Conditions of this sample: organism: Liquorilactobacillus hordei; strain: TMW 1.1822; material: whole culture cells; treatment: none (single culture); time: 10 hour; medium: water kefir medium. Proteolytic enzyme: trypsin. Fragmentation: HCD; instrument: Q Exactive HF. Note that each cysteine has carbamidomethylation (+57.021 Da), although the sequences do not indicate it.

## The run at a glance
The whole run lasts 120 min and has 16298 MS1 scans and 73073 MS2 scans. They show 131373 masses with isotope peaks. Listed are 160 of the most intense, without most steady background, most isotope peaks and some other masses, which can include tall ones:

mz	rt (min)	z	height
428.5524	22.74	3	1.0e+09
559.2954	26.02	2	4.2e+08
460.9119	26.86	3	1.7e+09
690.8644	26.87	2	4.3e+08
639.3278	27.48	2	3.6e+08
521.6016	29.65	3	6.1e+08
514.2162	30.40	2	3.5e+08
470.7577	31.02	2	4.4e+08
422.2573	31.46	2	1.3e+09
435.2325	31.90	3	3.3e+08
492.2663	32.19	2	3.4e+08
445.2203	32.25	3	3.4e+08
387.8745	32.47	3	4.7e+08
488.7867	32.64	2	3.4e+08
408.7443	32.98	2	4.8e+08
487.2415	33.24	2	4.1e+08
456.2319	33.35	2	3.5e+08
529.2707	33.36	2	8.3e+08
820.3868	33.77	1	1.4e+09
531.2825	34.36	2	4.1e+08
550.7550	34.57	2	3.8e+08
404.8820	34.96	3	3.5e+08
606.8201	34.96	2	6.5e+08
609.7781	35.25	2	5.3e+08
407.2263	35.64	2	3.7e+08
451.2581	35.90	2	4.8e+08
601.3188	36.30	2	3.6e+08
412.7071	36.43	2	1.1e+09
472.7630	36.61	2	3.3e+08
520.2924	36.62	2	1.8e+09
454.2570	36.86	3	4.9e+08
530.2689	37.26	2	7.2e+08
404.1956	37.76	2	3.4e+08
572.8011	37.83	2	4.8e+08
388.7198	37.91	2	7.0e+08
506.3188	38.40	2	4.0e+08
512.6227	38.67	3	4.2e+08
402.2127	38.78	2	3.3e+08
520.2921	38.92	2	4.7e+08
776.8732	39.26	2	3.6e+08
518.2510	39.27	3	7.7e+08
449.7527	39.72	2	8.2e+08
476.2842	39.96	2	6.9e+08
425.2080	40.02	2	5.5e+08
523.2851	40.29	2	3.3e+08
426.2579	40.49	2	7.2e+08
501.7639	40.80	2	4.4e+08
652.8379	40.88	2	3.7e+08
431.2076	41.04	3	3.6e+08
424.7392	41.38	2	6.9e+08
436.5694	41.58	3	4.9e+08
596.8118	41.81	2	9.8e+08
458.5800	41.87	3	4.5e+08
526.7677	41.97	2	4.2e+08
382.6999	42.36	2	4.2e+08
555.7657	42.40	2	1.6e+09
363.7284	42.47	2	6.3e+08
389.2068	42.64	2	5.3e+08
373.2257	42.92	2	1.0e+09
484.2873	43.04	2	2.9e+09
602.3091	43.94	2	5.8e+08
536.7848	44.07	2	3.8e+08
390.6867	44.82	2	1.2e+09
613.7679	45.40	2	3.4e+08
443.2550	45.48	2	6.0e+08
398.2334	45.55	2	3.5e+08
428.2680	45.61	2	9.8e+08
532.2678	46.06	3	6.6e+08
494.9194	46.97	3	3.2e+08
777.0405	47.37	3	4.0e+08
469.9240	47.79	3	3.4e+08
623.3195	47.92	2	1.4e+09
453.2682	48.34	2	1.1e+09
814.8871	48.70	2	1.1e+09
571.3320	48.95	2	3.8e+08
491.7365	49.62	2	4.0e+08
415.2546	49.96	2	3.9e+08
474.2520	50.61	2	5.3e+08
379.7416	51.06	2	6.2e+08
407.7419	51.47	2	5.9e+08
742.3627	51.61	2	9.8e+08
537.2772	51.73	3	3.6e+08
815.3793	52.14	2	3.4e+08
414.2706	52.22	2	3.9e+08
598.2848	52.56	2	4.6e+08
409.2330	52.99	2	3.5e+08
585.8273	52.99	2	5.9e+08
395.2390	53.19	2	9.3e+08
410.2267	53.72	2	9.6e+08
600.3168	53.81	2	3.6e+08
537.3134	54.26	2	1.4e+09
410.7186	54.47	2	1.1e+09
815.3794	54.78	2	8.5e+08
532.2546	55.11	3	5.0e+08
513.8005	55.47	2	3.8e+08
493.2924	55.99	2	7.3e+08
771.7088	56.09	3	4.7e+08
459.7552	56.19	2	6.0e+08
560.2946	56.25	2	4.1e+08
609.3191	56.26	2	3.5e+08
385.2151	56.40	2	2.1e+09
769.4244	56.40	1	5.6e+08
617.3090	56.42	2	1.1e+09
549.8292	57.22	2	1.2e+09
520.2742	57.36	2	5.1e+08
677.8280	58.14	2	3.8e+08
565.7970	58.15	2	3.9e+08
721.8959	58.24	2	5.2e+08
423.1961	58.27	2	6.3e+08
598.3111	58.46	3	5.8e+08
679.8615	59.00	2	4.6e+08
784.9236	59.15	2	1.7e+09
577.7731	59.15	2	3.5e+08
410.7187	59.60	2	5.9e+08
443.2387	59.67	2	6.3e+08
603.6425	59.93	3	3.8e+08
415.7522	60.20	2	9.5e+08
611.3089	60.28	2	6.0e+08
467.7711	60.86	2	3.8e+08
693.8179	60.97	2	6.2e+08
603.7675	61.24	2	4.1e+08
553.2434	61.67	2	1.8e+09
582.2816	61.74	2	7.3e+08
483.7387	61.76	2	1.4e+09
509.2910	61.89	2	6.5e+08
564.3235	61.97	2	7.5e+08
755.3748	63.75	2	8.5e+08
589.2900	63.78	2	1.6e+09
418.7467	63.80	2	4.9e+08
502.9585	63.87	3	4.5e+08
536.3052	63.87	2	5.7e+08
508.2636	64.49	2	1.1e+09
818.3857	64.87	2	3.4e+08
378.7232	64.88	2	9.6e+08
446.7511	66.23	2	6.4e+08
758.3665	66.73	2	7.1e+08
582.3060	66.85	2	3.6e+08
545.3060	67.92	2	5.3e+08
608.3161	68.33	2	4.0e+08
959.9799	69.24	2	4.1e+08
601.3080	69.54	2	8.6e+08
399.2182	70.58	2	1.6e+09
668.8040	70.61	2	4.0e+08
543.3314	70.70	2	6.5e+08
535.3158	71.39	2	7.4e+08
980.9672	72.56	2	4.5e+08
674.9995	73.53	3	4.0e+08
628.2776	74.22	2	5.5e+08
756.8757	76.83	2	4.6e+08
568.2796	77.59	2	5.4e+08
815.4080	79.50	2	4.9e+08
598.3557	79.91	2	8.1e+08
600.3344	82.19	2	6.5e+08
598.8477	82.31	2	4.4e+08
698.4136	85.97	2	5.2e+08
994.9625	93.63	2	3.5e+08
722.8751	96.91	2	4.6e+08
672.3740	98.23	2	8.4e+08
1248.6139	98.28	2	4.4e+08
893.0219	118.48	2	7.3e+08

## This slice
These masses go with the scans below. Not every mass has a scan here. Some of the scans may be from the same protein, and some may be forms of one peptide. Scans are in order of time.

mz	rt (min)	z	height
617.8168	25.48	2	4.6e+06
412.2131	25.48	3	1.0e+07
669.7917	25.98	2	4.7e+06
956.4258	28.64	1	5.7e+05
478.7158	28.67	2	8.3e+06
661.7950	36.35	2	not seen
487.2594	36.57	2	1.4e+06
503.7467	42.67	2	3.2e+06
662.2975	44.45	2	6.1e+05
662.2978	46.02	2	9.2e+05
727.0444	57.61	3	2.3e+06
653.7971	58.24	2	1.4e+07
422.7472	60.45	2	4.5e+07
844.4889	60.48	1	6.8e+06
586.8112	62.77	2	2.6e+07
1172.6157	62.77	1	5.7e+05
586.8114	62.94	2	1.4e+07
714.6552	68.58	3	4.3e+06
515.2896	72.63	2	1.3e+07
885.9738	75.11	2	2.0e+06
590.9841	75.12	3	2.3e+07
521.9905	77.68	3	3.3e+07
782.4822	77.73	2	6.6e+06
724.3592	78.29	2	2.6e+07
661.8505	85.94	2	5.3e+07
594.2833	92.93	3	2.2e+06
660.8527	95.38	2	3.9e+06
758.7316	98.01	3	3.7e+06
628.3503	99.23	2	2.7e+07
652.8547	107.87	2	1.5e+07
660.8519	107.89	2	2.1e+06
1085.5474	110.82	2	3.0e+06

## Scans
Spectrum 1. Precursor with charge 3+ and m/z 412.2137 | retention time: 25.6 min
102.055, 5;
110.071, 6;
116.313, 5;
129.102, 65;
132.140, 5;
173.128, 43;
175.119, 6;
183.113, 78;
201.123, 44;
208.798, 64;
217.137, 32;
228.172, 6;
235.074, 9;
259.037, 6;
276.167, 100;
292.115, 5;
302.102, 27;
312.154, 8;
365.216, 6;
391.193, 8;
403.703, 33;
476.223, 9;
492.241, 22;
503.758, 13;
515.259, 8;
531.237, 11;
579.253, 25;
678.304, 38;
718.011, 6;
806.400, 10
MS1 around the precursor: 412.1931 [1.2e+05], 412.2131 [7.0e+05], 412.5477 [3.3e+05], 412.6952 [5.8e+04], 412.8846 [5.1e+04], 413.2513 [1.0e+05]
Top hit: EVTVKGETDTR
Posterior probability: 0.99
Ion assignments: 276.167 = y2+ | 201.123 = a2+ | 678.304 = y6+ | 403.703 = y7++ | 492.241 = y4+ | 503.758 = y9++ | 806.400 = y7+ | 391.193 = y3+ | 312.154 = b3-H2O+ | 175.119 = y1+ | 228.172 = int. VK | 102.055 = a1+

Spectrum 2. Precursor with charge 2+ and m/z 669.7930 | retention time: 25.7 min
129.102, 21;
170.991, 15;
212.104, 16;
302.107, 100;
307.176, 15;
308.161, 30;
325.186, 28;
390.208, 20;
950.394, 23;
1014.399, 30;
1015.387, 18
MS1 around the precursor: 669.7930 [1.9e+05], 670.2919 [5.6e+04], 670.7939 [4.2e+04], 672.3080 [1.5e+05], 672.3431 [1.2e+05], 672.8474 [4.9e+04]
Top hit: NPIQM[Oxidation]M[Oxidation]SDSGAR
Posterior probability: 0.90
Ion assignments: 1014.399 = y9+ | 308.161 = b3-NH3+ | 325.186 = b3+ | 950.394 = y9-CH4SO+ | 390.208 = y4+ | 212.104 = b2+ | 307.176 = b3-H2O+

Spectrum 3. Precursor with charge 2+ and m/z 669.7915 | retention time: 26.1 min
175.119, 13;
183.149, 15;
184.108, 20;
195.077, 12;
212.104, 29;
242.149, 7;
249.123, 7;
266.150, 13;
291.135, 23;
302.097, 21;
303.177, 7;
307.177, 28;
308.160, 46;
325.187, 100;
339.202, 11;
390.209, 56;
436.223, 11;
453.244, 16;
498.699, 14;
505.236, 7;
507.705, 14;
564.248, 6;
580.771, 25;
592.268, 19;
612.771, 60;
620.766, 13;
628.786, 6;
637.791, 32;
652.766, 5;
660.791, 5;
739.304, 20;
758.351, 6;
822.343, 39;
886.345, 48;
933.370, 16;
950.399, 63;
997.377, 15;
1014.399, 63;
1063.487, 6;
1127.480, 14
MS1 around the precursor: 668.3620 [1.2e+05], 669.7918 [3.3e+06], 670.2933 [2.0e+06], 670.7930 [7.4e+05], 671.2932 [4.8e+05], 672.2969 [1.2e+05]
The same precursor as scan 2 and at about the same time. Shared peaks include that scan's b2+, b3+, y4+ and y9+.
Top hit: NPIQM[Oxidation]M[Oxidation]SDSGAR
Posterior probability: 0.99
Ion assignments: 325.187 = b3+ | 1014.399 = y9+ | 950.399 = y9-CH4SO+ | 612.771 = y11++ | 390.209 = y4+ | 886.345 = y8+ | 308.160 = b3-NH3+ | 822.343 = y8-CH4SO+ | 637.791 = parent-CH4SO++ | 212.104 = b2+ | 307.177 = b3-H2O+ | 580.771 = y11-CH4SO++ | 184.108 = a2+ | 739.304 = y7+ | 592.268 = y6+ | 453.244 = b4+ | 997.377 = y9-NH3+ | 1127.480 = y10+ | 498.699 = y9-H2O++ | 507.705 = y9++ | 175.119 = y1+ | 195.077 = b2-NH3+ | 339.202 = int. PIQ | 436.223 = b4-NH3+ | 505.236 = y5+ | 242.149 = int. IQ | 303.177 = y3+ | 1063.487 = y10-CH4SO+ | 564.248 = y10++ | 660.791 = parent-H2O++

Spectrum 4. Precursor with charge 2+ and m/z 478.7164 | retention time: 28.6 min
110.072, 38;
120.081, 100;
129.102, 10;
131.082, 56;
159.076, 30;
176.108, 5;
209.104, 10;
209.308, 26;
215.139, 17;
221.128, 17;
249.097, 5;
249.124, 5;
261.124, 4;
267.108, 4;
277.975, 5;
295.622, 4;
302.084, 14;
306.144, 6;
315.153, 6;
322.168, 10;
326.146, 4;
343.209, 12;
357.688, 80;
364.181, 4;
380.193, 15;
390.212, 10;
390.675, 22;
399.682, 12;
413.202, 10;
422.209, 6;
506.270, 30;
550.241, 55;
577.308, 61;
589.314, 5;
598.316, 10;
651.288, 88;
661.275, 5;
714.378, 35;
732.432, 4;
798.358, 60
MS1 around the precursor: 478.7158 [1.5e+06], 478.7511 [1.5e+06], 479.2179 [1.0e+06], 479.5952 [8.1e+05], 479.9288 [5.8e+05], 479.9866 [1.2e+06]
Top hit: SAFTCNTR
Posterior probability: 0.99
Ion assignments: 120.081 = imm F | 651.288 = y5+ | 798.358 = y6+ | 131.082 = a2+ | 550.241 = y4+ | 159.076 = b2+ | 390.675 = y6-H2O++ | 221.128 = int. FT-CO | 399.682 = y6++ | 390.212 = y3+ | 306.144 = b3+ | 249.124 = int. FT | 326.146 = y5++ | 267.108 = y4-NH3++
Looks chimeric with: LEHAYPRA/2 at m/z 478.75, with 343.209 = y3+ | 380.193 = b3+ | 506.270 = y4+ | 577.308 = y5+

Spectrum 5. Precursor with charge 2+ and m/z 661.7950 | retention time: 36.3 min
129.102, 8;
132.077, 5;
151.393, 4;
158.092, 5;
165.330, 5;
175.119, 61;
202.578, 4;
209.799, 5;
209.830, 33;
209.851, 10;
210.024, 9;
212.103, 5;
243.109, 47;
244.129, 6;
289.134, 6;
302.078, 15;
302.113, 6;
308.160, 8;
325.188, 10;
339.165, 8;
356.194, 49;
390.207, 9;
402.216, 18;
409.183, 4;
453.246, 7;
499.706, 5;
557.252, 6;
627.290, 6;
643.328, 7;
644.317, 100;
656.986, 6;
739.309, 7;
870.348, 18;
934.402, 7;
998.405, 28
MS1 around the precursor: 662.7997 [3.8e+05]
Against scan 3, this peptide measures about 15.99 Da lighter. Recurring here: that scan's b2+, b3+, b4+, y1+, y4+ and y7+. Moved by the same mass, divided by the ion's charge: that scan's y8+ to 870.348, y9+ to 998.405, y9++ to 499.706.
Top hit: NPIQMM[Oxidation]SDSGAR
Posterior probability: 0.90
Next best: NPIQM[Oxidation]MSDSGAR (0.05)
Ion assignments (first sequence): 175.119 = y1+ | 998.405 = y9+ | 870.348 = y8+ | 325.188 = b3+ | 390.207 = y4+ | 308.160 = b3-NH3+ | 739.309 = y7+ | 453.246 = b4+ | 934.402 = y9-CH4SO+ | 212.103 = b2+ | 499.706 = y9++ | 158.092 = y1-NH3+

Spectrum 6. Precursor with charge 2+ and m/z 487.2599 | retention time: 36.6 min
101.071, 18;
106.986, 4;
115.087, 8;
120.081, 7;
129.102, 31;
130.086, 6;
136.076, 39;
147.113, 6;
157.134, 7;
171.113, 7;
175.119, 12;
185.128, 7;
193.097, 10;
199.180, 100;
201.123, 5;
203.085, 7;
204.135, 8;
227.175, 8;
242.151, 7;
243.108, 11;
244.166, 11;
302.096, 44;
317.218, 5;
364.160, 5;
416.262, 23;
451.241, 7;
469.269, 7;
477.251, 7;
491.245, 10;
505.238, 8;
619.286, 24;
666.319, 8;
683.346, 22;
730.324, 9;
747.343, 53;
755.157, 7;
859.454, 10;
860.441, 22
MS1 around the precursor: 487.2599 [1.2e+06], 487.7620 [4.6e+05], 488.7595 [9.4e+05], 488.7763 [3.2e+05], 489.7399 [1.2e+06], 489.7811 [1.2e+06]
Top hit: LIQNM[Oxidation]NPK
Posterior probability: 0.99
Ion assignments: 199.180 = a2+ | 747.343 = y6+ | 129.102 = y1-H2O+ | 619.286 = y5+ | 860.441 = y7+ | 683.346 = y6-CH4SO+ | 101.071 = imm Q | 244.166 = y2+ | 243.108 = int. QN | 730.324 = y6-NH3+ | 505.238 = y4+ | 227.175 = b2+ | 242.151 = int. IQ | 469.269 = b4+ | 147.113 = y1+ | 130.086 = y1-NH3+

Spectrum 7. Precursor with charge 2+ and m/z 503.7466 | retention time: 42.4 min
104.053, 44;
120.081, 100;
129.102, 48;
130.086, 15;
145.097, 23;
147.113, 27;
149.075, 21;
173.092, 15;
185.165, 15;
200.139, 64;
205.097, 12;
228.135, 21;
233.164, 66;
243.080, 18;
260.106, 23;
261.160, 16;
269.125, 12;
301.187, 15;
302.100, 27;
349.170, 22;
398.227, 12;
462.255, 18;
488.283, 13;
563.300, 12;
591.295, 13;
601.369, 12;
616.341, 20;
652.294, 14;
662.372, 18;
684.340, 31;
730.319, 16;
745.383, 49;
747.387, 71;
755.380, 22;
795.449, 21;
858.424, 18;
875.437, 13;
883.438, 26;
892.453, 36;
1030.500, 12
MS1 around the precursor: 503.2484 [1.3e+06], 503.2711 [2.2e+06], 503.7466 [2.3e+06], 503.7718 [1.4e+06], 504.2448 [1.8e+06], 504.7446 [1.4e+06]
Top hit: MQGVEISDK
Posterior probability: 0.99
Ion assignments: 747.387 = y7+ | 129.102 = y1-H2O+ | 104.053 = imm M | 147.113 = y1+ | 260.106 = b2+ | 349.170 = y3+ | 243.080 = b2-NH3+ | 462.255 = y4+ | 858.424 = y8-NH3+ | 130.086 = y1-NH3+ | 875.437 = y8+ | 591.295 = y5+

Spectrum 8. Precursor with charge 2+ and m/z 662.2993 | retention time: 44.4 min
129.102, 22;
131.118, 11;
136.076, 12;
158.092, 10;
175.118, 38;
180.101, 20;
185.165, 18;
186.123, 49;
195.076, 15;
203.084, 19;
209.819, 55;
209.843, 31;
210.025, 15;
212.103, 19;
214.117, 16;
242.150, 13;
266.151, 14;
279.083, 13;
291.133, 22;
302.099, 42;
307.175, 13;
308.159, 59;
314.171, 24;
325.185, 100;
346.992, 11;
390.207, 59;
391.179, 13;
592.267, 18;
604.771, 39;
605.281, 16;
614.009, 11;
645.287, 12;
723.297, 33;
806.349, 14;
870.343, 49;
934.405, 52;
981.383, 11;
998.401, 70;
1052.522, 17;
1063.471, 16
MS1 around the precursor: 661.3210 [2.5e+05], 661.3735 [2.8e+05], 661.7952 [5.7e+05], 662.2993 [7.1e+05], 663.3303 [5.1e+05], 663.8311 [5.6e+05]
Top hit: NPIQM[Oxidation]MSDSGAR isolated at M+1
Posterior probability: 0.75
Next best: NPIQMM[Oxidation]SDSGAR isolated at M+1 (0.25)
Ion assignments (first sequence): 325.185 = b3+ | 998.401 = y9+ | 308.159 = b3-NH3+ | 390.207 = y4+ | 934.405 = y9-CH4SO+ | 870.343 = y8+ | 604.771 = y11++ | 175.118 = y1+ | 212.103 = b2+ | 592.267 = y6+ | 195.076 = b2-NH3+ | 806.349 = y8-CH4SO+ | 279.083 = int. M[Oxidation]M | 307.175 = b3-H2O+ | 242.150 = int. IQ | 981.383 = y9-NH3+ | 158.092 = y1-NH3+

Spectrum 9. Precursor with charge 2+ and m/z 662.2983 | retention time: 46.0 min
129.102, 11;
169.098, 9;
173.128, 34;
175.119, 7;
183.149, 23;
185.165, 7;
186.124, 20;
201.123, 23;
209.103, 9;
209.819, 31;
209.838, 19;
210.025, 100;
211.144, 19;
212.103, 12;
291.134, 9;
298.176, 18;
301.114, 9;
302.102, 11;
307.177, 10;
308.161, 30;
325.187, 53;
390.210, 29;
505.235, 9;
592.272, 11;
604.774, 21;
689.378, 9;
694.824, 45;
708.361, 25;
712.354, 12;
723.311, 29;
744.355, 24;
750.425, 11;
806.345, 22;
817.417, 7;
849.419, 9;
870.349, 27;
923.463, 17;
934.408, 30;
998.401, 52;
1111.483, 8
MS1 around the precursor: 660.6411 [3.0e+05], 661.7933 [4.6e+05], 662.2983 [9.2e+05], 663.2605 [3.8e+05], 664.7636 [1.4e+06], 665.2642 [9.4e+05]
Top hit: NPIQM[Oxidation]MSDSGAR isolated at M+1
Posterior probability: 0.95
Next best: NPIQMM[Oxidation]SDSGAR isolated at M+1 (0.05)
Ion assignments (first sequence): 325.187 = b3+ | 998.401 = y9+ | 934.408 = y9-CH4SO+ | 308.161 = b3-NH3+ | 723.311 = y7+ | 390.210 = y4+ | 870.349 = y8+ | 806.345 = y8-CH4SO+ | 604.774 = y11++ | 212.103 = b2+ | 592.272 = y6+ | 307.177 = b3-H2O+ | 505.235 = y5+ | 1111.483 = y10+ | 175.119 = y1+

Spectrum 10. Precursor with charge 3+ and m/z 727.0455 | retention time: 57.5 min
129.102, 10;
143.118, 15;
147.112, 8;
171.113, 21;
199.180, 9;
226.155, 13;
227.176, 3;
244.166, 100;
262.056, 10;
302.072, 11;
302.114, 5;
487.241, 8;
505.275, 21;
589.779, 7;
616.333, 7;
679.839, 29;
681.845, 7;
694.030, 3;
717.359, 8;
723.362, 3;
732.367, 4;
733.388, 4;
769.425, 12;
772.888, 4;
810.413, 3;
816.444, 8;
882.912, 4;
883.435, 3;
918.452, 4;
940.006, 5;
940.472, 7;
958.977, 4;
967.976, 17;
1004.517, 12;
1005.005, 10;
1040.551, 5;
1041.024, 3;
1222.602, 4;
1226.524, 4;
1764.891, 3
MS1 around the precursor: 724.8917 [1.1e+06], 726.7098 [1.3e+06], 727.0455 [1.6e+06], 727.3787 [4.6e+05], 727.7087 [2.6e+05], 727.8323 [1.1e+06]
Top hit: VAEGDQIHRGDALTVGSIDPK isolated at M+1
Posterior probability: 0.90
Ion assignments: 244.166 = y2+ | 171.113 = b2+ | 967.976 = b19++ | 143.118 = a2+ | 226.155 = y2-H2O+ | 1004.517 = y19++ | 129.102 = y1-H2O+ | 816.444 = y8+ | 147.112 = y1+ | 589.779 = b11++ | 681.845 = b13++ | 616.333 = y6+ | 733.388 = y14++ | 772.888 = b15-H2O++ | 958.977 = b19-H2O++ | 732.367 = b14++ | 810.413 = b16++ | 723.362 = b14-H2O++

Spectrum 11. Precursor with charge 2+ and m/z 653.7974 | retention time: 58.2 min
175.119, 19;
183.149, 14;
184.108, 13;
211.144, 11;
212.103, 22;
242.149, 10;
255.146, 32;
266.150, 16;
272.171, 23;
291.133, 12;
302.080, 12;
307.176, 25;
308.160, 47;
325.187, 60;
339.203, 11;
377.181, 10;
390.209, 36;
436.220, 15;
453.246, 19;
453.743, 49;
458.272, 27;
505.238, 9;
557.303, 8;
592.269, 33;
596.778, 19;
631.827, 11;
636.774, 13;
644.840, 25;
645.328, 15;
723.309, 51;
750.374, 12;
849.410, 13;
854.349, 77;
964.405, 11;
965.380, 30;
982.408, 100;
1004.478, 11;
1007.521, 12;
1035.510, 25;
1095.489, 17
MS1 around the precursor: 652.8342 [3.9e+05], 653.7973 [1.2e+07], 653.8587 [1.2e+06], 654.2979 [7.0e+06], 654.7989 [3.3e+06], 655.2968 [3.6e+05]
Relative to scan 5, the neutral mass is about 16.00 Da lighter. The peaks in common include that scan's b2+, b3+, b4+, y1+ and y4+. Moved by the same mass: that scan's y7+ to 723.309, y8+ to 854.349, y9+ to 982.408.
Top hit: NPIQMMSDSGAR
Posterior probability: 0.99
Ion assignments: 982.408 = y9+ | 854.349 = y8+ | 325.187 = b3+ | 723.309 = y7+ | 308.160 = b3-NH3+ | 390.209 = y4+ | 592.269 = y6+ | 965.380 = y9-NH3+ | 307.176 = b3-H2O+ | 212.103 = b2+ | 596.778 = y11++ | 453.246 = b4+ | 175.119 = y1+ | 1095.489 = y10+ | 436.220 = b4-NH3+ | 183.149 = int. PI-CO | 184.108 = a2+ | 339.203 = int. PIQ | 211.144 = int. PI | 964.405 = y9-H2O+ | 242.149 = int. IQ | 505.238 = y5+

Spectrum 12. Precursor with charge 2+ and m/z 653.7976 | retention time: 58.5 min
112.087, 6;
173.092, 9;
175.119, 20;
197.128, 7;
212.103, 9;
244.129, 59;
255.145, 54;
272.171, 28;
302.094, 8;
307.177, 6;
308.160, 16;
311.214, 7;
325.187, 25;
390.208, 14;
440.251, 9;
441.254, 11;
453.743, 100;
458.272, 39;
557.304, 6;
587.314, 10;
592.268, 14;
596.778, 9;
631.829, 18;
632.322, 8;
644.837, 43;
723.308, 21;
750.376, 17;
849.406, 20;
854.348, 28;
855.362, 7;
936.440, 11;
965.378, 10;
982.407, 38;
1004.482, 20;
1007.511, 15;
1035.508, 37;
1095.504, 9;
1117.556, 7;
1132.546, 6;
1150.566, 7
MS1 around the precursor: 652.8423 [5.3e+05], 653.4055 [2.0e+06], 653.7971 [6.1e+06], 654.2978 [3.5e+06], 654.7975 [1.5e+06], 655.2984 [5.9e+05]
The same precursor as scan 11 and at about the same time. Shared peaks include scan 11's b3+, y1+, y4+, y6+, y7+, y8+, y9+ and y11++.
Top hit: NPIQMMSDSGAR
Posterior probability: 0.99
Ion assignments: 982.407 = y9+ | 854.348 = y8+ | 325.187 = b3+ | 723.308 = y7+ | 175.119 = y1+ | 308.160 = b3-NH3+ | 390.208 = y4+ | 592.268 = y6+ | 965.378 = y9-NH3+ | 596.778 = y11++ | 212.103 = b2+ | 307.177 = b3-H2O+ | 112.087 = imm R-NH3

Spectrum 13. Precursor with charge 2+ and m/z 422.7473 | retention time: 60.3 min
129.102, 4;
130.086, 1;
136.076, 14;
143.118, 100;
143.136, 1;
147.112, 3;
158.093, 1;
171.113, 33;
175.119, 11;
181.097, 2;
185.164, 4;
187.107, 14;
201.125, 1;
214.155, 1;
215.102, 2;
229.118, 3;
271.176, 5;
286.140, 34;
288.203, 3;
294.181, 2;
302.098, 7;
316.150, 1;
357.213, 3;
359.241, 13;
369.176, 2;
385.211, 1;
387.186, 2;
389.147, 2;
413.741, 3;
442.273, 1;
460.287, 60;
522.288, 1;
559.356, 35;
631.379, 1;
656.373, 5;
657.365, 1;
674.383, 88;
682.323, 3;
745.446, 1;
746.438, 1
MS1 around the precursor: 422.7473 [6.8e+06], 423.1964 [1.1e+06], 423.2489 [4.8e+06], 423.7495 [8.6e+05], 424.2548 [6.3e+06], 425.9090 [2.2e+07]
Top hit: GLDVTAIR
Posterior probability: 0.99
Ion assignments: 143.118 = a2+ | 674.383 = y6+ | 460.287 = y4+ | 559.356 = y5+ | 286.140 = b3+ | 171.113 = b2+ | 187.107 = int. DV-CO | 359.241 = y3+ | 175.119 = y1+ | 656.373 = y6-H2O+ | 271.176 = y2-NH3+ | 413.741 = parent-H2O++ | 288.203 = y2+ | 229.118 = int. LD | 357.213 = a4+ | 387.186 = int. DVTA | 215.102 = int. DV | 316.150 = int. DVT | 385.211 = b4+ | 201.125 = int. VT | 158.093 = y1-NH3+ | 442.273 = y4-H2O+

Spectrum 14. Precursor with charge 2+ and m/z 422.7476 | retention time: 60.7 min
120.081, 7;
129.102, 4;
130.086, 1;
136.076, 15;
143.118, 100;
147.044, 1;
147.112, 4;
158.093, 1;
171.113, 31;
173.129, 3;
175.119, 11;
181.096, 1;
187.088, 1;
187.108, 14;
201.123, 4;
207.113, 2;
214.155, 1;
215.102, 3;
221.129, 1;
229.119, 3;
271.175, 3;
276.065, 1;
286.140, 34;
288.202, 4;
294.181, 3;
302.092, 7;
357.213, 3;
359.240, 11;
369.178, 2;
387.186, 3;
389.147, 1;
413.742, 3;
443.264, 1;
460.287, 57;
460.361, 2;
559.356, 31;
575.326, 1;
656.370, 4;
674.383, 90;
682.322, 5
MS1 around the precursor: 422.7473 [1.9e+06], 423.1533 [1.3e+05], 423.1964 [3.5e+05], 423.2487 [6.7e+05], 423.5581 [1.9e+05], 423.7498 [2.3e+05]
Same precursor as scan 13 and at about the same time. Shared peaks include scan 13's b2+, b3+, y1+, y2+, y3+, y4+, y5+ and y6+.
Top hit: GLDVTAIR
Posterior probability: 0.99
Ion assignments: 143.118 = a2+ | 674.383 = y6+ | 460.287 = y4+ | 286.140 = b3+ | 559.356 = y5+ | 171.113 = b2+ | 187.108 = int. DV-CO | 359.240 = y3+ | 175.119 = y1+ | 656.370 = y6-H2O+ | 201.123 = int. VT | 288.202 = y2+ | 271.175 = y2-NH3+ | 413.742 = parent-H2O++ | 387.186 = int. DVTA | 215.102 = int. DV | 229.119 = int. LD | 173.129 = int. VT-CO | 443.264 = y4-NH3+ | 158.093 = y1-NH3+

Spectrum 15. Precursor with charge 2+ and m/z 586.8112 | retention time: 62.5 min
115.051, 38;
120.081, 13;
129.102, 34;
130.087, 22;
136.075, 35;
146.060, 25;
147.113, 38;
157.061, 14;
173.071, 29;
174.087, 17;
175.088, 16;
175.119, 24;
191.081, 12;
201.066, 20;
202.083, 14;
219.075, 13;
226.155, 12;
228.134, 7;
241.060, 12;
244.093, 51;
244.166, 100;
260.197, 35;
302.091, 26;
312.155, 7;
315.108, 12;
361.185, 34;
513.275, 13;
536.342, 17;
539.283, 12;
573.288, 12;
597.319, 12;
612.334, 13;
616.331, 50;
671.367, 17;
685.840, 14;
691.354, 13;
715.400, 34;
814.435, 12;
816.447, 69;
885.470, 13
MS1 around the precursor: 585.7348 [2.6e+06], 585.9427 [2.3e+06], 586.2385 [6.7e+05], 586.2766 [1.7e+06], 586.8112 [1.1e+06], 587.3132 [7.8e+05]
Top hit: GDALTVGSIDPK
Posterior probability: 0.99
Ion assignments: 244.166 = y2+ | 816.447 = y8+ | 244.093 = b3+ | 616.331 = y6+ | 147.113 = y1+ | 129.102 = y1-H2O+ | 715.400 = y7+ | 130.087 = y1-NH3+ | 226.155 = y2-H2O+ | 539.283 = b6-H2O+ | 814.435 = b9+

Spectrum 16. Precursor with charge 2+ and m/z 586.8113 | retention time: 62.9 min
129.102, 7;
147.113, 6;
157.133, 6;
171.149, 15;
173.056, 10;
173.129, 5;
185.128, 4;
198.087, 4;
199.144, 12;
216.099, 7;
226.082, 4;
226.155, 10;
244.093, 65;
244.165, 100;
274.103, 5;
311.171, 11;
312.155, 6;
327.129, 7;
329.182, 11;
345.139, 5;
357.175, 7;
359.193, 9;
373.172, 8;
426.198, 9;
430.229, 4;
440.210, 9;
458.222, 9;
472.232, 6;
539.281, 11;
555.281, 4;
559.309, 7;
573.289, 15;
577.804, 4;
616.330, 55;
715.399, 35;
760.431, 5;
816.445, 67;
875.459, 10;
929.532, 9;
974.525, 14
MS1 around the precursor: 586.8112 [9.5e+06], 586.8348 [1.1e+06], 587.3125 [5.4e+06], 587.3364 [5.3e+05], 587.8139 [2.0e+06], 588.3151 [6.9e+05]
The same precursor as scan 15 and at about the same time. The peaks in common include scan 15's b3+, y1+, y2+, y6+, y7+ and y8+.
Top hit: GDALTVGSIDPK
Posterior probability: 0.99
Ion assignments: 244.165 = y2+ | 816.445 = y8+ | 244.093 = b3+ | 616.330 = y6+ | 715.399 = y7+ | 539.281 = b6-H2O+ | 329.182 = a4+ | 226.155 = y2-H2O+ | 173.056 = b2+ | 929.532 = y9+ | 359.193 = y3+ | 458.222 = b5+ | 440.210 = b5-H2O+ | 373.172 = int. GSID | 357.175 = b4+ | 129.102 = y1-H2O+ | 216.099 = a3+ | 559.309 = y5+ | 147.113 = y1+ | 157.133 = int. AL-CO | 226.082 = b3-H2O+ | 430.229 = a5+ | 185.128 = int. AL | 577.804 = parent-H2O++

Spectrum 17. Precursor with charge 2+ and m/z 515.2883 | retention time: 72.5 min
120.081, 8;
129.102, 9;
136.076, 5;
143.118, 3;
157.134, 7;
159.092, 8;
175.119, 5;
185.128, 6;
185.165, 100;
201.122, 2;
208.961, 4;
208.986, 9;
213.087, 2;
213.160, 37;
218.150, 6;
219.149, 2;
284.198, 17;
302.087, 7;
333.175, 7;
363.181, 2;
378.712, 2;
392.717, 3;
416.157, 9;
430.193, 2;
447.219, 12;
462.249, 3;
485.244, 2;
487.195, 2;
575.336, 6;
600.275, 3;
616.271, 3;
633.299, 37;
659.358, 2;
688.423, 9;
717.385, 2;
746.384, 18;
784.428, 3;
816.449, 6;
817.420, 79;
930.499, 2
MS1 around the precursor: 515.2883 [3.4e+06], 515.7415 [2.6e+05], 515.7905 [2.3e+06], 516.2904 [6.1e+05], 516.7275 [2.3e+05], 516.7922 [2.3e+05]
Top hit: VIAIWNDAK
Posterior probability: 0.99
Ion assignments: 185.165 = a2+ | 817.420 = y7+ | 633.299 = y5+ | 213.160 = b2+ | 746.384 = y6+ | 284.198 = b3+ | 447.219 = y4+ | 416.157 = int. WND | 129.102 = y1-H2O+ | 159.092 = imm W | 157.134 = int. IA-CO | 333.175 = y3+ | 218.150 = y2+ | 185.128 = int. IA | 616.271 = y5-NH3+ | 930.499 = y8+ | 487.195 = int. WNDA | 430.193 = y4-NH3+ | 201.122 = y2-NH3+

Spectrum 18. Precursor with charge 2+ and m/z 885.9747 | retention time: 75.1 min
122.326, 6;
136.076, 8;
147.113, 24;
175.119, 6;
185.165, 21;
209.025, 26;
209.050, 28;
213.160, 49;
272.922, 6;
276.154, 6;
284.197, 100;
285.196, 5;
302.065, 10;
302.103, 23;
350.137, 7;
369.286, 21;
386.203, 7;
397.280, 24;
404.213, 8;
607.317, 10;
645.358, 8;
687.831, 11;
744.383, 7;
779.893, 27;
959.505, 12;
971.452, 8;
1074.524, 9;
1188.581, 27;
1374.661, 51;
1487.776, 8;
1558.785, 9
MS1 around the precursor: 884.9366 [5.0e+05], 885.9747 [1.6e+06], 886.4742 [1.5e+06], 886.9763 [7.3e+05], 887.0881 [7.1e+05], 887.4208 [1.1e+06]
Against scan 17, the neutral mass is about 741.37 Da heavier. Shared peaks include scan 17's b2+ and b3+. Moved by the same mass: that scan's y2+ to 959.505 (y8+ here), y4+ to 1188.581 (y10+ here), y5+ to 1374.661 (y11+ here), y7+ to 1558.785 (y13+ here).
Top hit: VIAIWNDAKDQIQEK
Posterior probability: 0.99
Ion assignments: 284.197 = b3+ | 1374.661 = y11+ | 213.160 = b2+ | 779.893 = y13++ | 1188.581 = y10+ | 397.280 = b4+ | 147.113 = y1+ | 185.165 = a2+ | 369.286 = a4+ | 959.505 = y8+ | 687.831 = y11++ | 1074.524 = y9+ | 1558.785 = y13+ | 404.213 = y3+ | 645.358 = y5+ | 744.383 = y12++ | 386.203 = y3-H2O+ | 276.154 = y2+

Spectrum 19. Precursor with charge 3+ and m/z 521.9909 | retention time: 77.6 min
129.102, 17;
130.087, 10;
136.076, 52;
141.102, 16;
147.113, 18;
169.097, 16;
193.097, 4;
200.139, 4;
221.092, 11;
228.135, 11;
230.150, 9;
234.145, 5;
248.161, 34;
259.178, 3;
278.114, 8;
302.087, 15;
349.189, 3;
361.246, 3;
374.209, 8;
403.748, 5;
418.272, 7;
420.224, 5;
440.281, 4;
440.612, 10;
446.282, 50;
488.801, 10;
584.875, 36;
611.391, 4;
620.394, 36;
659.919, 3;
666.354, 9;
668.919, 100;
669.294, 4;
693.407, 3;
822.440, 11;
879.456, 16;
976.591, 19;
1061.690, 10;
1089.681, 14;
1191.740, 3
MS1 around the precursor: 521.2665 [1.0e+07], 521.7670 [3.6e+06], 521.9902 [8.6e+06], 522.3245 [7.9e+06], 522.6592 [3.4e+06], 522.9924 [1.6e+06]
Top hit: GGIPATARPVLLGITK
Posterior probability: 0.90
Ion assignments: 668.919 = y13++ | 446.282 = y13+++ | 584.875 = y11++ | 620.394 = y12++ | 248.161 = y2+ | 147.113 = y1+ | 129.102 = y1-H2O+ | 141.102 = int. PA-CO | 169.097 = int. PA | 228.135 = b3+ | 130.087 = y1-NH3+ | 230.150 = y2-H2O+ | 200.139 = a3+ | 611.391 = y12-H2O++ | 361.246 = y3+ | 659.919 = y13-H2O++

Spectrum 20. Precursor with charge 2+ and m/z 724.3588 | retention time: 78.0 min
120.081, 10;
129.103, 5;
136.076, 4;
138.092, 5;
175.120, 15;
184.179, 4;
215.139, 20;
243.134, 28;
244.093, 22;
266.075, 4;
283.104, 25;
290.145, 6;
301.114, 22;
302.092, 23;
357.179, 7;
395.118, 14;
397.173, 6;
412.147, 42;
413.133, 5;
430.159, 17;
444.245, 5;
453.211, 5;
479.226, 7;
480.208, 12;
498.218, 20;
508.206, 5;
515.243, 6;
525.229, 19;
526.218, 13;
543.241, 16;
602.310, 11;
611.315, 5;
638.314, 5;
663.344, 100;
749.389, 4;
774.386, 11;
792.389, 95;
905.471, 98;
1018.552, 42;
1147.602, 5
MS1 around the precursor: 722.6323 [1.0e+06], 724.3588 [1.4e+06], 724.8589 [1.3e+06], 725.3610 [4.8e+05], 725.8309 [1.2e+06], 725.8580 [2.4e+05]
Top hit: EGNELIEPLYDR
Posterior probability: 0.99
Ion assignments: 663.344 = y5+ | 905.471 = y7+ | 792.389 = y6+ | 412.147 = b4-H2O+ | 1018.552 = y8+ | 243.134 = int. EL | 283.104 = b3-H2O+ | 244.093 = int. NE | 301.114 = b3+ | 215.139 = int. EL-CO | 525.229 = b5-H2O+ | 430.159 = b4+ | 543.241 = b5+ | 175.120 = y1+ | 526.218 = b5-NH3+ | 774.386 = y6-H2O+ | 357.179 = int. NEL | 290.145 = y2+ | 515.243 = a5+ | 453.211 = y3+ | 413.133 = b4-NH3+ | 1147.602 = y9+ | 638.314 = b6-H2O+ | 136.076 = imm Y

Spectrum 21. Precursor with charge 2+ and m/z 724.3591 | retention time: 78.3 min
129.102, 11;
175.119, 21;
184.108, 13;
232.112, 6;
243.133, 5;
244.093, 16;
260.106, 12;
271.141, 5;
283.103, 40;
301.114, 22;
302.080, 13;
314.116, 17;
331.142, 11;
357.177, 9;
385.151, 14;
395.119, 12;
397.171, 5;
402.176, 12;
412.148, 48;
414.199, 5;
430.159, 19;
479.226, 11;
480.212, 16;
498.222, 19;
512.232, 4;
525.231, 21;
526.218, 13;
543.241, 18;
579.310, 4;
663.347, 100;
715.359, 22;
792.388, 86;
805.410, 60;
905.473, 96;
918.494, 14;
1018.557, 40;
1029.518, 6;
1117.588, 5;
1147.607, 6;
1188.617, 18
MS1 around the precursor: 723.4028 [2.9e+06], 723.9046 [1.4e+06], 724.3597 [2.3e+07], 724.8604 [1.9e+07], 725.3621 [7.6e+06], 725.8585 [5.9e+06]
The same precursor as scan 20 and at about the same time. The peaks in common include scan 20's b4+, b5+, y1+, y5+, y6+, y7+, y8+ and y9+.
Top hit: EGNELIEPLYDR
Posterior probability: 0.99
Ion assignments: 663.347 = y5+ | 905.473 = y7+ | 792.388 = y6+ | 412.148 = b4-H2O+ | 1018.557 = y8+ | 283.103 = b3-H2O+ | 715.359 = parent-H2O++ | 301.114 = b3+ | 175.119 = y1+ | 525.231 = b5-H2O+ | 430.159 = b4+ | 543.241 = b5+ | 244.093 = int. NE | 526.218 = b5-NH3+ | 357.177 = int. NEL | 1147.607 = y9+ | 414.199 = int. GNEL | 243.133 = int. EL

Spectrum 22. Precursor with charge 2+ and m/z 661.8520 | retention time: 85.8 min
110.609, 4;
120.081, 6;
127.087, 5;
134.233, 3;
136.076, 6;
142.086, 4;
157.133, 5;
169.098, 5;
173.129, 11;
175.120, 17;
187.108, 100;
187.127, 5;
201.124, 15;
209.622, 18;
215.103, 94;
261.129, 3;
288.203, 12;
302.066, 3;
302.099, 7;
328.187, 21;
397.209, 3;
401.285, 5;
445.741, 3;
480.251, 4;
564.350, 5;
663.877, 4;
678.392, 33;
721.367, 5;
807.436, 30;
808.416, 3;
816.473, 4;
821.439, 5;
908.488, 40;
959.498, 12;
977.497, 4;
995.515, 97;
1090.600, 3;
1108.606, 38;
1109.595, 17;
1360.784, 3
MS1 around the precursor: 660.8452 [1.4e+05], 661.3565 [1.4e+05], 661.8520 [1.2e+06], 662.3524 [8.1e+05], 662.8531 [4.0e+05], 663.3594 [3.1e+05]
Top hit: DVLSTENYILR
Posterior probability: 0.99
Ion assignments: 187.108 = a2+ | 995.515 = y8+ | 215.103 = b2+ | 908.488 = y7+ | 1108.606 = y9+ | 678.392 = y5+ | 807.436 = y6+ | 328.187 = b3+ | 175.120 = y1+ | 201.124 = int. LS | 288.203 = y2+ | 173.129 = int. LS-CO | 136.076 = imm Y | 401.285 = y3+ | 564.350 = y4+ | 977.497 = y8-H2O+ | 445.741 = y7-H2O++ | 397.209 = b4-H2O+

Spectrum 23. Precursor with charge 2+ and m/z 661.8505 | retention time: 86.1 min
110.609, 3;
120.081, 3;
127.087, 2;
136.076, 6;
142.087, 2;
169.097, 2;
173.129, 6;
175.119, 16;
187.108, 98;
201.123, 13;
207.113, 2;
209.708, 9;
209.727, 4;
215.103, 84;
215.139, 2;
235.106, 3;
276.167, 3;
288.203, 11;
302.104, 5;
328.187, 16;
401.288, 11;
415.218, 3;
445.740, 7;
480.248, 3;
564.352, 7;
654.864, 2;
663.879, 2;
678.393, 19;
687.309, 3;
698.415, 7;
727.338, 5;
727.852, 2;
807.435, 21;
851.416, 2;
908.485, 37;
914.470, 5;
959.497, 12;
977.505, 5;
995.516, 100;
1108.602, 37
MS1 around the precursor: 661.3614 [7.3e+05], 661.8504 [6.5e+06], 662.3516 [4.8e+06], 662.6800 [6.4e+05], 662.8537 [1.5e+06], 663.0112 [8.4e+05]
The same precursor as scan 22 and at about the same time. The peaks in common include scan 22's y2+, y3+, y4+, y5+, y6+, y7+, y8+ and y9+.
Top hit: DVLSTENYILR
Posterior probability: 0.99
Ion assignments: 995.516 = y8+ | 187.108 = a2+ | 215.103 = b2+ | 908.485 = y7+ | 1108.602 = y9+ | 807.435 = y6+ | 678.393 = y5+ | 328.187 = b3+ | 175.119 = y1+ | 201.123 = int. LS | 401.288 = y3+ | 288.203 = y2+ | 564.352 = y4+ | 445.740 = y7-H2O++ | 136.076 = imm Y | 173.129 = int. LS-CO | 977.505 = y8-H2O+ | 415.218 = b4+

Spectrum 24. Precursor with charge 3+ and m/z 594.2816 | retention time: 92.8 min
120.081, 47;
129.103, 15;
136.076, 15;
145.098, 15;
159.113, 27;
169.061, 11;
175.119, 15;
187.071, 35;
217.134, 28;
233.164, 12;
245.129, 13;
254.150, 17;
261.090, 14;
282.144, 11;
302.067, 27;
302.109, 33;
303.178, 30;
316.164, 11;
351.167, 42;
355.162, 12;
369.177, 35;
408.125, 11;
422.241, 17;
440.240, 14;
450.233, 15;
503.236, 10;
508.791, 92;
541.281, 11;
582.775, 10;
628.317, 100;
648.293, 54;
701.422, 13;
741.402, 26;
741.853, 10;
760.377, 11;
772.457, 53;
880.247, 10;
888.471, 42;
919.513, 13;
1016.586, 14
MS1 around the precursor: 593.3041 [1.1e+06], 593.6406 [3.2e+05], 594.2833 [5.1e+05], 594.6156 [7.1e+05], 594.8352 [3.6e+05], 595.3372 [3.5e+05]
Top hit: EGLSVMEM[Oxidation]FISTHGAR
Posterior probability: 0.85
Next best: EGLSVM[Oxidation]EMFISTHGAR (0.10)
Ion assignments (first sequence): 628.317 = y6+ | 648.293 = y11++ | 120.081 = imm F | 888.471 = y8+ | 187.071 = b2+ | 369.177 = b4-H2O+ | 303.178 = y3+ | 741.402 = y7+ | 175.119 = y1+ | 440.240 = y4+ | 261.090 = int. ME | 408.125 = int. MEM[Oxidation] | 169.061 = b2-H2O+ | 282.144 = b3-H2O+ | 541.281 = y5+ | 582.775 = y10++

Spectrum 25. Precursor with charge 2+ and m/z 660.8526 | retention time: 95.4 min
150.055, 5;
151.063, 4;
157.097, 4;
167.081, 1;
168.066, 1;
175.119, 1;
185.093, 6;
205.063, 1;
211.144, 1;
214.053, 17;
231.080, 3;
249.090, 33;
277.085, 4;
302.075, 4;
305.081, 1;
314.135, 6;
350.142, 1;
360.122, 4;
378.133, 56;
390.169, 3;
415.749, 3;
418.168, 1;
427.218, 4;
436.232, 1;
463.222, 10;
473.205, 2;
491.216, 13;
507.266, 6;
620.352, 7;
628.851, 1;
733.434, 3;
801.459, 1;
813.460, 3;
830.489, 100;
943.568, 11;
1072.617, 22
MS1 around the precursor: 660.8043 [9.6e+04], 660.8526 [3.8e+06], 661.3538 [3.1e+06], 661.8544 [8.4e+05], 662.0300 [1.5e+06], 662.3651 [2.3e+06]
Top hit: TM[Oxidation]ELPIIANFR
Posterior probability: 0.99
Ion assignments: 830.489 = y7+ | 378.133 = b3+ | 249.090 = b2+ | 1072.617 = y9+ | 491.216 = b4+ | 943.568 = y8+ | 463.222 = a4+ | 620.352 = y5+ | 507.266 = y4+ | 314.135 = b3-CH4SO+ | 185.093 = b2-CH4SO+ | 277.085 = int. M[Oxidation]E | 360.122 = b3-H2O+ | 427.218 = b4-CH4SO+ | 733.434 = y6+ | 390.169 = int. M[Oxidation]EL | 813.460 = y7-NH3+ | 415.749 = y7++ | 231.080 = b2-H2O+ | 473.205 = b4-H2O+ | 436.232 = y3+ | 175.119 = y1+ | 350.142 = a3+ | 628.851 = parent-CH4SO++ | 211.144 = int. LP

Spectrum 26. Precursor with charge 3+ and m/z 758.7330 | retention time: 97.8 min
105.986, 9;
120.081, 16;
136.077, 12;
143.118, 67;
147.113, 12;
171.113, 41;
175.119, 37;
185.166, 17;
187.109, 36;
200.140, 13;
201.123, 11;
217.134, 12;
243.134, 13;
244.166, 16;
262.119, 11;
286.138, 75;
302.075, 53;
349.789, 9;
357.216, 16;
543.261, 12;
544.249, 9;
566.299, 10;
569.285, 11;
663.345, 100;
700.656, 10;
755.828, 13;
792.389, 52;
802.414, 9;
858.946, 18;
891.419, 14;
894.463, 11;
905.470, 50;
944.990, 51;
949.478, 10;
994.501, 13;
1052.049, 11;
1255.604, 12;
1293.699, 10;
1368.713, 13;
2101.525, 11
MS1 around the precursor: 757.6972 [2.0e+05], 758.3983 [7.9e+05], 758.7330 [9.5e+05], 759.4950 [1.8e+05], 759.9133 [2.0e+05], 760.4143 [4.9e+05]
Top hit: GLDVTAIREGNELIEPLYDR isolated at M+1
Posterior probability: 0.99
Ion assignments: 663.345 = y5+ | 286.138 = b3+ | 143.118 = a2+ | 792.389 = y6+ | 944.990 = y16++ | 905.470 = y7+ | 171.113 = b2+ | 175.119 = y1+ | 858.946 = y14++ | 1368.713 = b13+ | 243.134 = int. EL | 1255.604 = b12+ | 136.077 = imm Y | 1052.049 = y18++ | 894.463 = y15++ | 201.123 = int. VT | 566.299 = y4+ | 802.414 = y13++

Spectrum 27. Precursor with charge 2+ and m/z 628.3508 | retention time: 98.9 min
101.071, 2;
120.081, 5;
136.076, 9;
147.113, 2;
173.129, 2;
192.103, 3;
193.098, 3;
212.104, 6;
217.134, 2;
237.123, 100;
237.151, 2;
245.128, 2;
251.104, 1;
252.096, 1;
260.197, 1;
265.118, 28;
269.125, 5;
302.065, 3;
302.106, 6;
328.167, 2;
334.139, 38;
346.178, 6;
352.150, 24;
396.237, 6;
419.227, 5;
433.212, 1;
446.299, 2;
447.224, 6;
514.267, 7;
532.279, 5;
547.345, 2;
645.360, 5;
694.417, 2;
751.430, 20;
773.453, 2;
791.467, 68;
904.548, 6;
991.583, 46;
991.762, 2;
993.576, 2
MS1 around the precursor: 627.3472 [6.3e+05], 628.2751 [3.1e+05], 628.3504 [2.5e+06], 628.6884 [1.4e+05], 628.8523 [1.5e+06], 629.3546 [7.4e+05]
Top hit: TYSLPFTSVLK
Posterior probability: 0.99
Ion assignments: 237.123 = a2+ | 791.467 = y7+ | 991.583 = y9+ | 334.139 = b3-H2O+ | 265.118 = b2+ | 352.150 = b3+ | 136.076 = imm Y | 904.548 = y8+ | 396.237 = y7++ | 346.178 = int. PFT | 447.224 = b4-H2O+ | 120.081 = imm F | 645.360 = int. PFTSVL | 532.279 = int. PFTSV | 547.345 = y5+ | 446.299 = y4+ | 328.167 = int. PFT-H2O | 147.113 = y1+ | 245.128 = int. PF | 773.453 = y7-H2O+ | 694.417 = y6+ | 217.134 = int. PF-CO | 433.212 = int. PFTS | 251.104 = int. YS | 260.197 = y2+

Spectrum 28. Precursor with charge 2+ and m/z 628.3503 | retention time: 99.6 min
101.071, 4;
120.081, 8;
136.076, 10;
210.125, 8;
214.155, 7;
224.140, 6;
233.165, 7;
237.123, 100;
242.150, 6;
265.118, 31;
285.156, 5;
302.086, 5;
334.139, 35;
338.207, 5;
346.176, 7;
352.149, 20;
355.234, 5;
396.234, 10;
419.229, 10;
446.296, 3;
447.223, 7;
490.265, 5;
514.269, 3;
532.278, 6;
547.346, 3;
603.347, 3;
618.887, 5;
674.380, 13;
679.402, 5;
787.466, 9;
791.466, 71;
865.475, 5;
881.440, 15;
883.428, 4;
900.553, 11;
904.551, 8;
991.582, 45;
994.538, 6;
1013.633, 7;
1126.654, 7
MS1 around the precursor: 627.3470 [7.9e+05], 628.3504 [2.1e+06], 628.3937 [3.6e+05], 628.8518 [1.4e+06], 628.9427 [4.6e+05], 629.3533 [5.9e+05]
The same precursor as scan 27. Shared peaks include that scan's b2+, b3+, y4+, y5+, y7+, y7++, y8+ and y9+.
Top hit: TYSLPFTSVLK
Posterior probability: 0.99
Ion assignments: 237.123 = a2+ | 791.466 = y7+ | 991.582 = y9+ | 334.139 = b3-H2O+ | 265.118 = b2+ | 352.149 = b3+ | 136.076 = imm Y | 396.234 = y7++ | 120.081 = imm F | 904.551 = y8+ | 346.176 = int. PFT | 447.223 = b4-H2O+ | 532.278 = int. PFTSV | 446.296 = y4+ | 547.346 = y5+

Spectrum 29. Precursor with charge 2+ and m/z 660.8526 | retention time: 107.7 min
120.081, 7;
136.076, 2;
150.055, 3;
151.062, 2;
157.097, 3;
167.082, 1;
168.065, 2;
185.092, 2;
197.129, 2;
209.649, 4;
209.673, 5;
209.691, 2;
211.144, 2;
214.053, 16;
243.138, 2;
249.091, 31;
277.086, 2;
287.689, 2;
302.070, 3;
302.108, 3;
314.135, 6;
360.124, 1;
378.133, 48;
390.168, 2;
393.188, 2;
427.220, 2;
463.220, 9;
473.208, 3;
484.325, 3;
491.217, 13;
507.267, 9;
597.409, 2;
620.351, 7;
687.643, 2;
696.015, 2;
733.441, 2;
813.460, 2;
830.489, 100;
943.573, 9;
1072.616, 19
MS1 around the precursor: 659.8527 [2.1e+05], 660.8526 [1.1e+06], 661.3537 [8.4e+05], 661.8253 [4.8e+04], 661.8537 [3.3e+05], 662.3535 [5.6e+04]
Same precursor as scan 25, but 12 min later. The peaks in common include that scan's b3+, b4+, y4+, y5+, y6+, y7+, y8+ and y9+.
Top hit: TM[Oxidation]ELPIIANFR
Posterior probability: 0.99
Ion assignments: 830.489 = y7+ | 378.133 = b3+ | 249.091 = b2+ | 1072.616 = y9+ | 491.217 = b4+ | 463.220 = a4+ | 507.267 = y4+ | 943.573 = y8+ | 120.081 = imm F | 620.351 = y5+ | 314.135 = b3-CH4SO+ | 473.208 = b4-H2O+ | 185.092 = b2-CH4SO+ | 733.441 = y6+ | 813.460 = y7-NH3+ | 390.168 = int. M[Oxidation]EL | 277.086 = int. M[Oxidation]E | 427.220 = b4-CH4SO+ | 211.144 = int. LP | 360.124 = b3-H2O+

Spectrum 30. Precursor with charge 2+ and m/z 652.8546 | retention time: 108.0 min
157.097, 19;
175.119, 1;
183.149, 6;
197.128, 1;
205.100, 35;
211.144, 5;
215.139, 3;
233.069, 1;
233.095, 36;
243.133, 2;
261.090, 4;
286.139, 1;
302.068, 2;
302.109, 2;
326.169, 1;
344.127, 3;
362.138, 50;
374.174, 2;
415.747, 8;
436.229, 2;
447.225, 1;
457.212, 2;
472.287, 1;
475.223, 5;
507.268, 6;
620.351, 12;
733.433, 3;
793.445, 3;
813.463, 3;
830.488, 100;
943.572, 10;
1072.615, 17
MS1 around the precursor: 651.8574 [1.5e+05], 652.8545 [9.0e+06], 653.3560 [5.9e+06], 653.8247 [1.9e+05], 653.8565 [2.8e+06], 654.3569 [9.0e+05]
Compared with scan 25, this peptide measures about 16.00 Da lighter. Shared peaks include that scan's y3+, y4+, y5+, y6+, y7+, y7++, y8+ and y9+. Moved by the same mass: scan 25's b2+ to 233.095, b3+ to 362.138, b4+ to 475.223.
Top hit: TMELPIIANFR
Posterior probability: 0.99
Ion assignments: 830.488 = y7+ | 362.138 = b3+ | 233.095 = b2+ | 205.100 = a2+ | 1072.615 = y9+ | 620.351 = y5+ | 943.572 = y8+ | 415.747 = y7++ | 507.268 = y4+ | 183.149 = int. LP-CO | 211.144 = int. LP | 475.223 = b4+ | 261.090 = int. ME | 733.433 = y6+ | 215.139 = int. EL-CO | 344.127 = b3-H2O+ | 813.463 = y7-NH3+ | 243.133 = int. EL | 457.212 = b4-H2O+ | 374.174 = int. MEL | 436.229 = y3+ | 175.119 = y1+ | 447.225 = a4+ | 472.287 = y8++

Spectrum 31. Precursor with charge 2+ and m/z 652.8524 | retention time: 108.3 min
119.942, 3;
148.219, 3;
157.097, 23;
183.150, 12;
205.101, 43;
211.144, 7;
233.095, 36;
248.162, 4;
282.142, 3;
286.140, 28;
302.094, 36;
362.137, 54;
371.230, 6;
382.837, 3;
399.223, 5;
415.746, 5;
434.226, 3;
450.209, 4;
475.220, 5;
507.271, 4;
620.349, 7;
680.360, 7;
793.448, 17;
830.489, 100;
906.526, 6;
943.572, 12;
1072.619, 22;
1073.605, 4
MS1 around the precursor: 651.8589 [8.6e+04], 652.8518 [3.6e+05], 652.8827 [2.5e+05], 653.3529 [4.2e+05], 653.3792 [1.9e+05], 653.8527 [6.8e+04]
Same precursor as scan 30 and at about the same time. Shared peaks include that scan's b3+, b4+, y4+, y5+, y7+, y7++, y8+ and y9+.
Top hit: TMELPIIANFR
Posterior probability: 0.99
Ion assignments: 830.489 = y7+ | 362.137 = b3+ | 205.101 = a2+ | 233.095 = b2+ | 1072.619 = y9+ | 943.572 = y8+ | 183.150 = int. LP-CO | 211.144 = int. LP | 620.349 = y5+ | 415.746 = y7++ | 475.220 = b4+ | 507.271 = y4+

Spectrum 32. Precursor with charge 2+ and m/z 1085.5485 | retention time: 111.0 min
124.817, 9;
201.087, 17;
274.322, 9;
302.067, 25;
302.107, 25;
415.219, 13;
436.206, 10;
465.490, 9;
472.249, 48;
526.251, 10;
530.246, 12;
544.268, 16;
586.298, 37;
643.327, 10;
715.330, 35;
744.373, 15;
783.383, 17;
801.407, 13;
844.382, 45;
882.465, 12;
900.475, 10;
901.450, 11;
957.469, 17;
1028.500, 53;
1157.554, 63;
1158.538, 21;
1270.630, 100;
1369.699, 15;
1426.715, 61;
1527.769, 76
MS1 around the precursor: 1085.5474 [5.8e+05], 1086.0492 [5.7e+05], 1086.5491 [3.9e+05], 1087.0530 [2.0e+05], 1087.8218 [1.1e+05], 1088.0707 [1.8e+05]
Top hit: AEITEVTGVIEAIEENPAER
Posterior probability: 0.99
Ion assignments: 1270.630 = y11+ | 1527.769 = y14+ | 1157.554 = y10+ | 1426.715 = y13+ | 1028.500 = y9+ | 472.249 = y4+ | 844.382 = y7+ | 586.298 = y5+ | 715.330 = y6+ | 201.087 = b2+ | 957.469 = y8+ | 783.383 = b8-H2O+ | 544.268 = b5+ | 744.373 = b7+ | 1369.699 = y12+ | 415.219 = b4+ | 801.407 = b8+ | 882.465 = b9-H2O+ | 900.475 = b9+ | 643.327 = b6+ | 526.251 = b5-H2O+

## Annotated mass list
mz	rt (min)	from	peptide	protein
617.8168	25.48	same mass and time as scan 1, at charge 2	EVTVKGETDTR	rpoC
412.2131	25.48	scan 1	EVTVKGETDTR	rpoC
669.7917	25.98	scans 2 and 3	NPIQM[Oxidation]M[Oxidation]SDSGAR	rpoC
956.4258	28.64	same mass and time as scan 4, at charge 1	SAFTCNTR	rpoC
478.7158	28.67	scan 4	SAFTCNTR	rpoC
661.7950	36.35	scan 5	NPIQMM[Oxidation]SDSGAR (site uncertain)	rpoC
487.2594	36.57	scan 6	LIQNM[Oxidation]NPK	rpoC
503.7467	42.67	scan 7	MQGVEISDK	rpoC
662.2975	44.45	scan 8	NPIQM[Oxidation]MSDSGAR isolated at M+1 (site uncertain)	rpoC
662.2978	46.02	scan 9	NPIQM[Oxidation]MSDSGAR isolated at M+1 (site uncertain)	rpoC
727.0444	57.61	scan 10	VAEGDQIHRGDALTVGSIDPK isolated at M+1	rpoC
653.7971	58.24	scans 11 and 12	NPIQMMSDSGAR	rpoC
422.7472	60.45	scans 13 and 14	GLDVTAIR	rpoC
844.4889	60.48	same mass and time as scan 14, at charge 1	GLDVTAIR	rpoC
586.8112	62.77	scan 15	GDALTVGSIDPK	rpoC
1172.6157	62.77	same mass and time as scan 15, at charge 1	GDALTVGSIDPK	rpoC
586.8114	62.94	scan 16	GDALTVGSIDPK	rpoC
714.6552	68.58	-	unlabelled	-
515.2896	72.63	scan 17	VIAIWNDAK	rpoC
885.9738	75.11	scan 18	VIAIWNDAKDQIQEK	rpoC
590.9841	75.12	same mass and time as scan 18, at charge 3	VIAIWNDAKDQIQEK	rpoC
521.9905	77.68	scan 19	GGIPATARPVLLGITK	rpoC
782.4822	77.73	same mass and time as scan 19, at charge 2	GGIPATARPVLLGITK	rpoC
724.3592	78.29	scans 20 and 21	EGNELIEPLYDR	rpoC
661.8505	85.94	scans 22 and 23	DVLSTENYILR	rpoC
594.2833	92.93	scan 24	EGLSVMEM[Oxidation]FISTHGAR (site uncertain)	rpoC
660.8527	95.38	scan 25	TM[Oxidation]ELPIIANFR	rpoC
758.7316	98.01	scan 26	GLDVTAIREGNELIEPLYDR isolated at M+1	rpoC
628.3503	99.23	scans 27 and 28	TYSLPFTSVLK	rpoC
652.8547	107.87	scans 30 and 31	TMELPIIANFR	rpoC
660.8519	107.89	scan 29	TM[Oxidation]ELPIIANFR	rpoC
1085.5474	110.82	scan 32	AEITEVTGVIEAIEENPAER	rpoC

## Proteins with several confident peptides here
- Scans 1, 2, 3, 4, 5, 6, 7, 8, 9, 10, 11, 12, 13, 14, 15, 16, 17, 18, 19, 20, 21, 22, 23, 24, 25, 26, 27, 28, 29, 30, 31 and 32: 18 peptides of DNA-directed RNA polymerase subunit beta' (rpoC, A0A3Q8CS41, Liquorilactobacillus hordei). These scans cover residues 703-737, 760-786, 825-844, 890-897, 971-990, 993-1035, 1042-1052, 1060-1068 and 1113-1128 of its 1222 residues.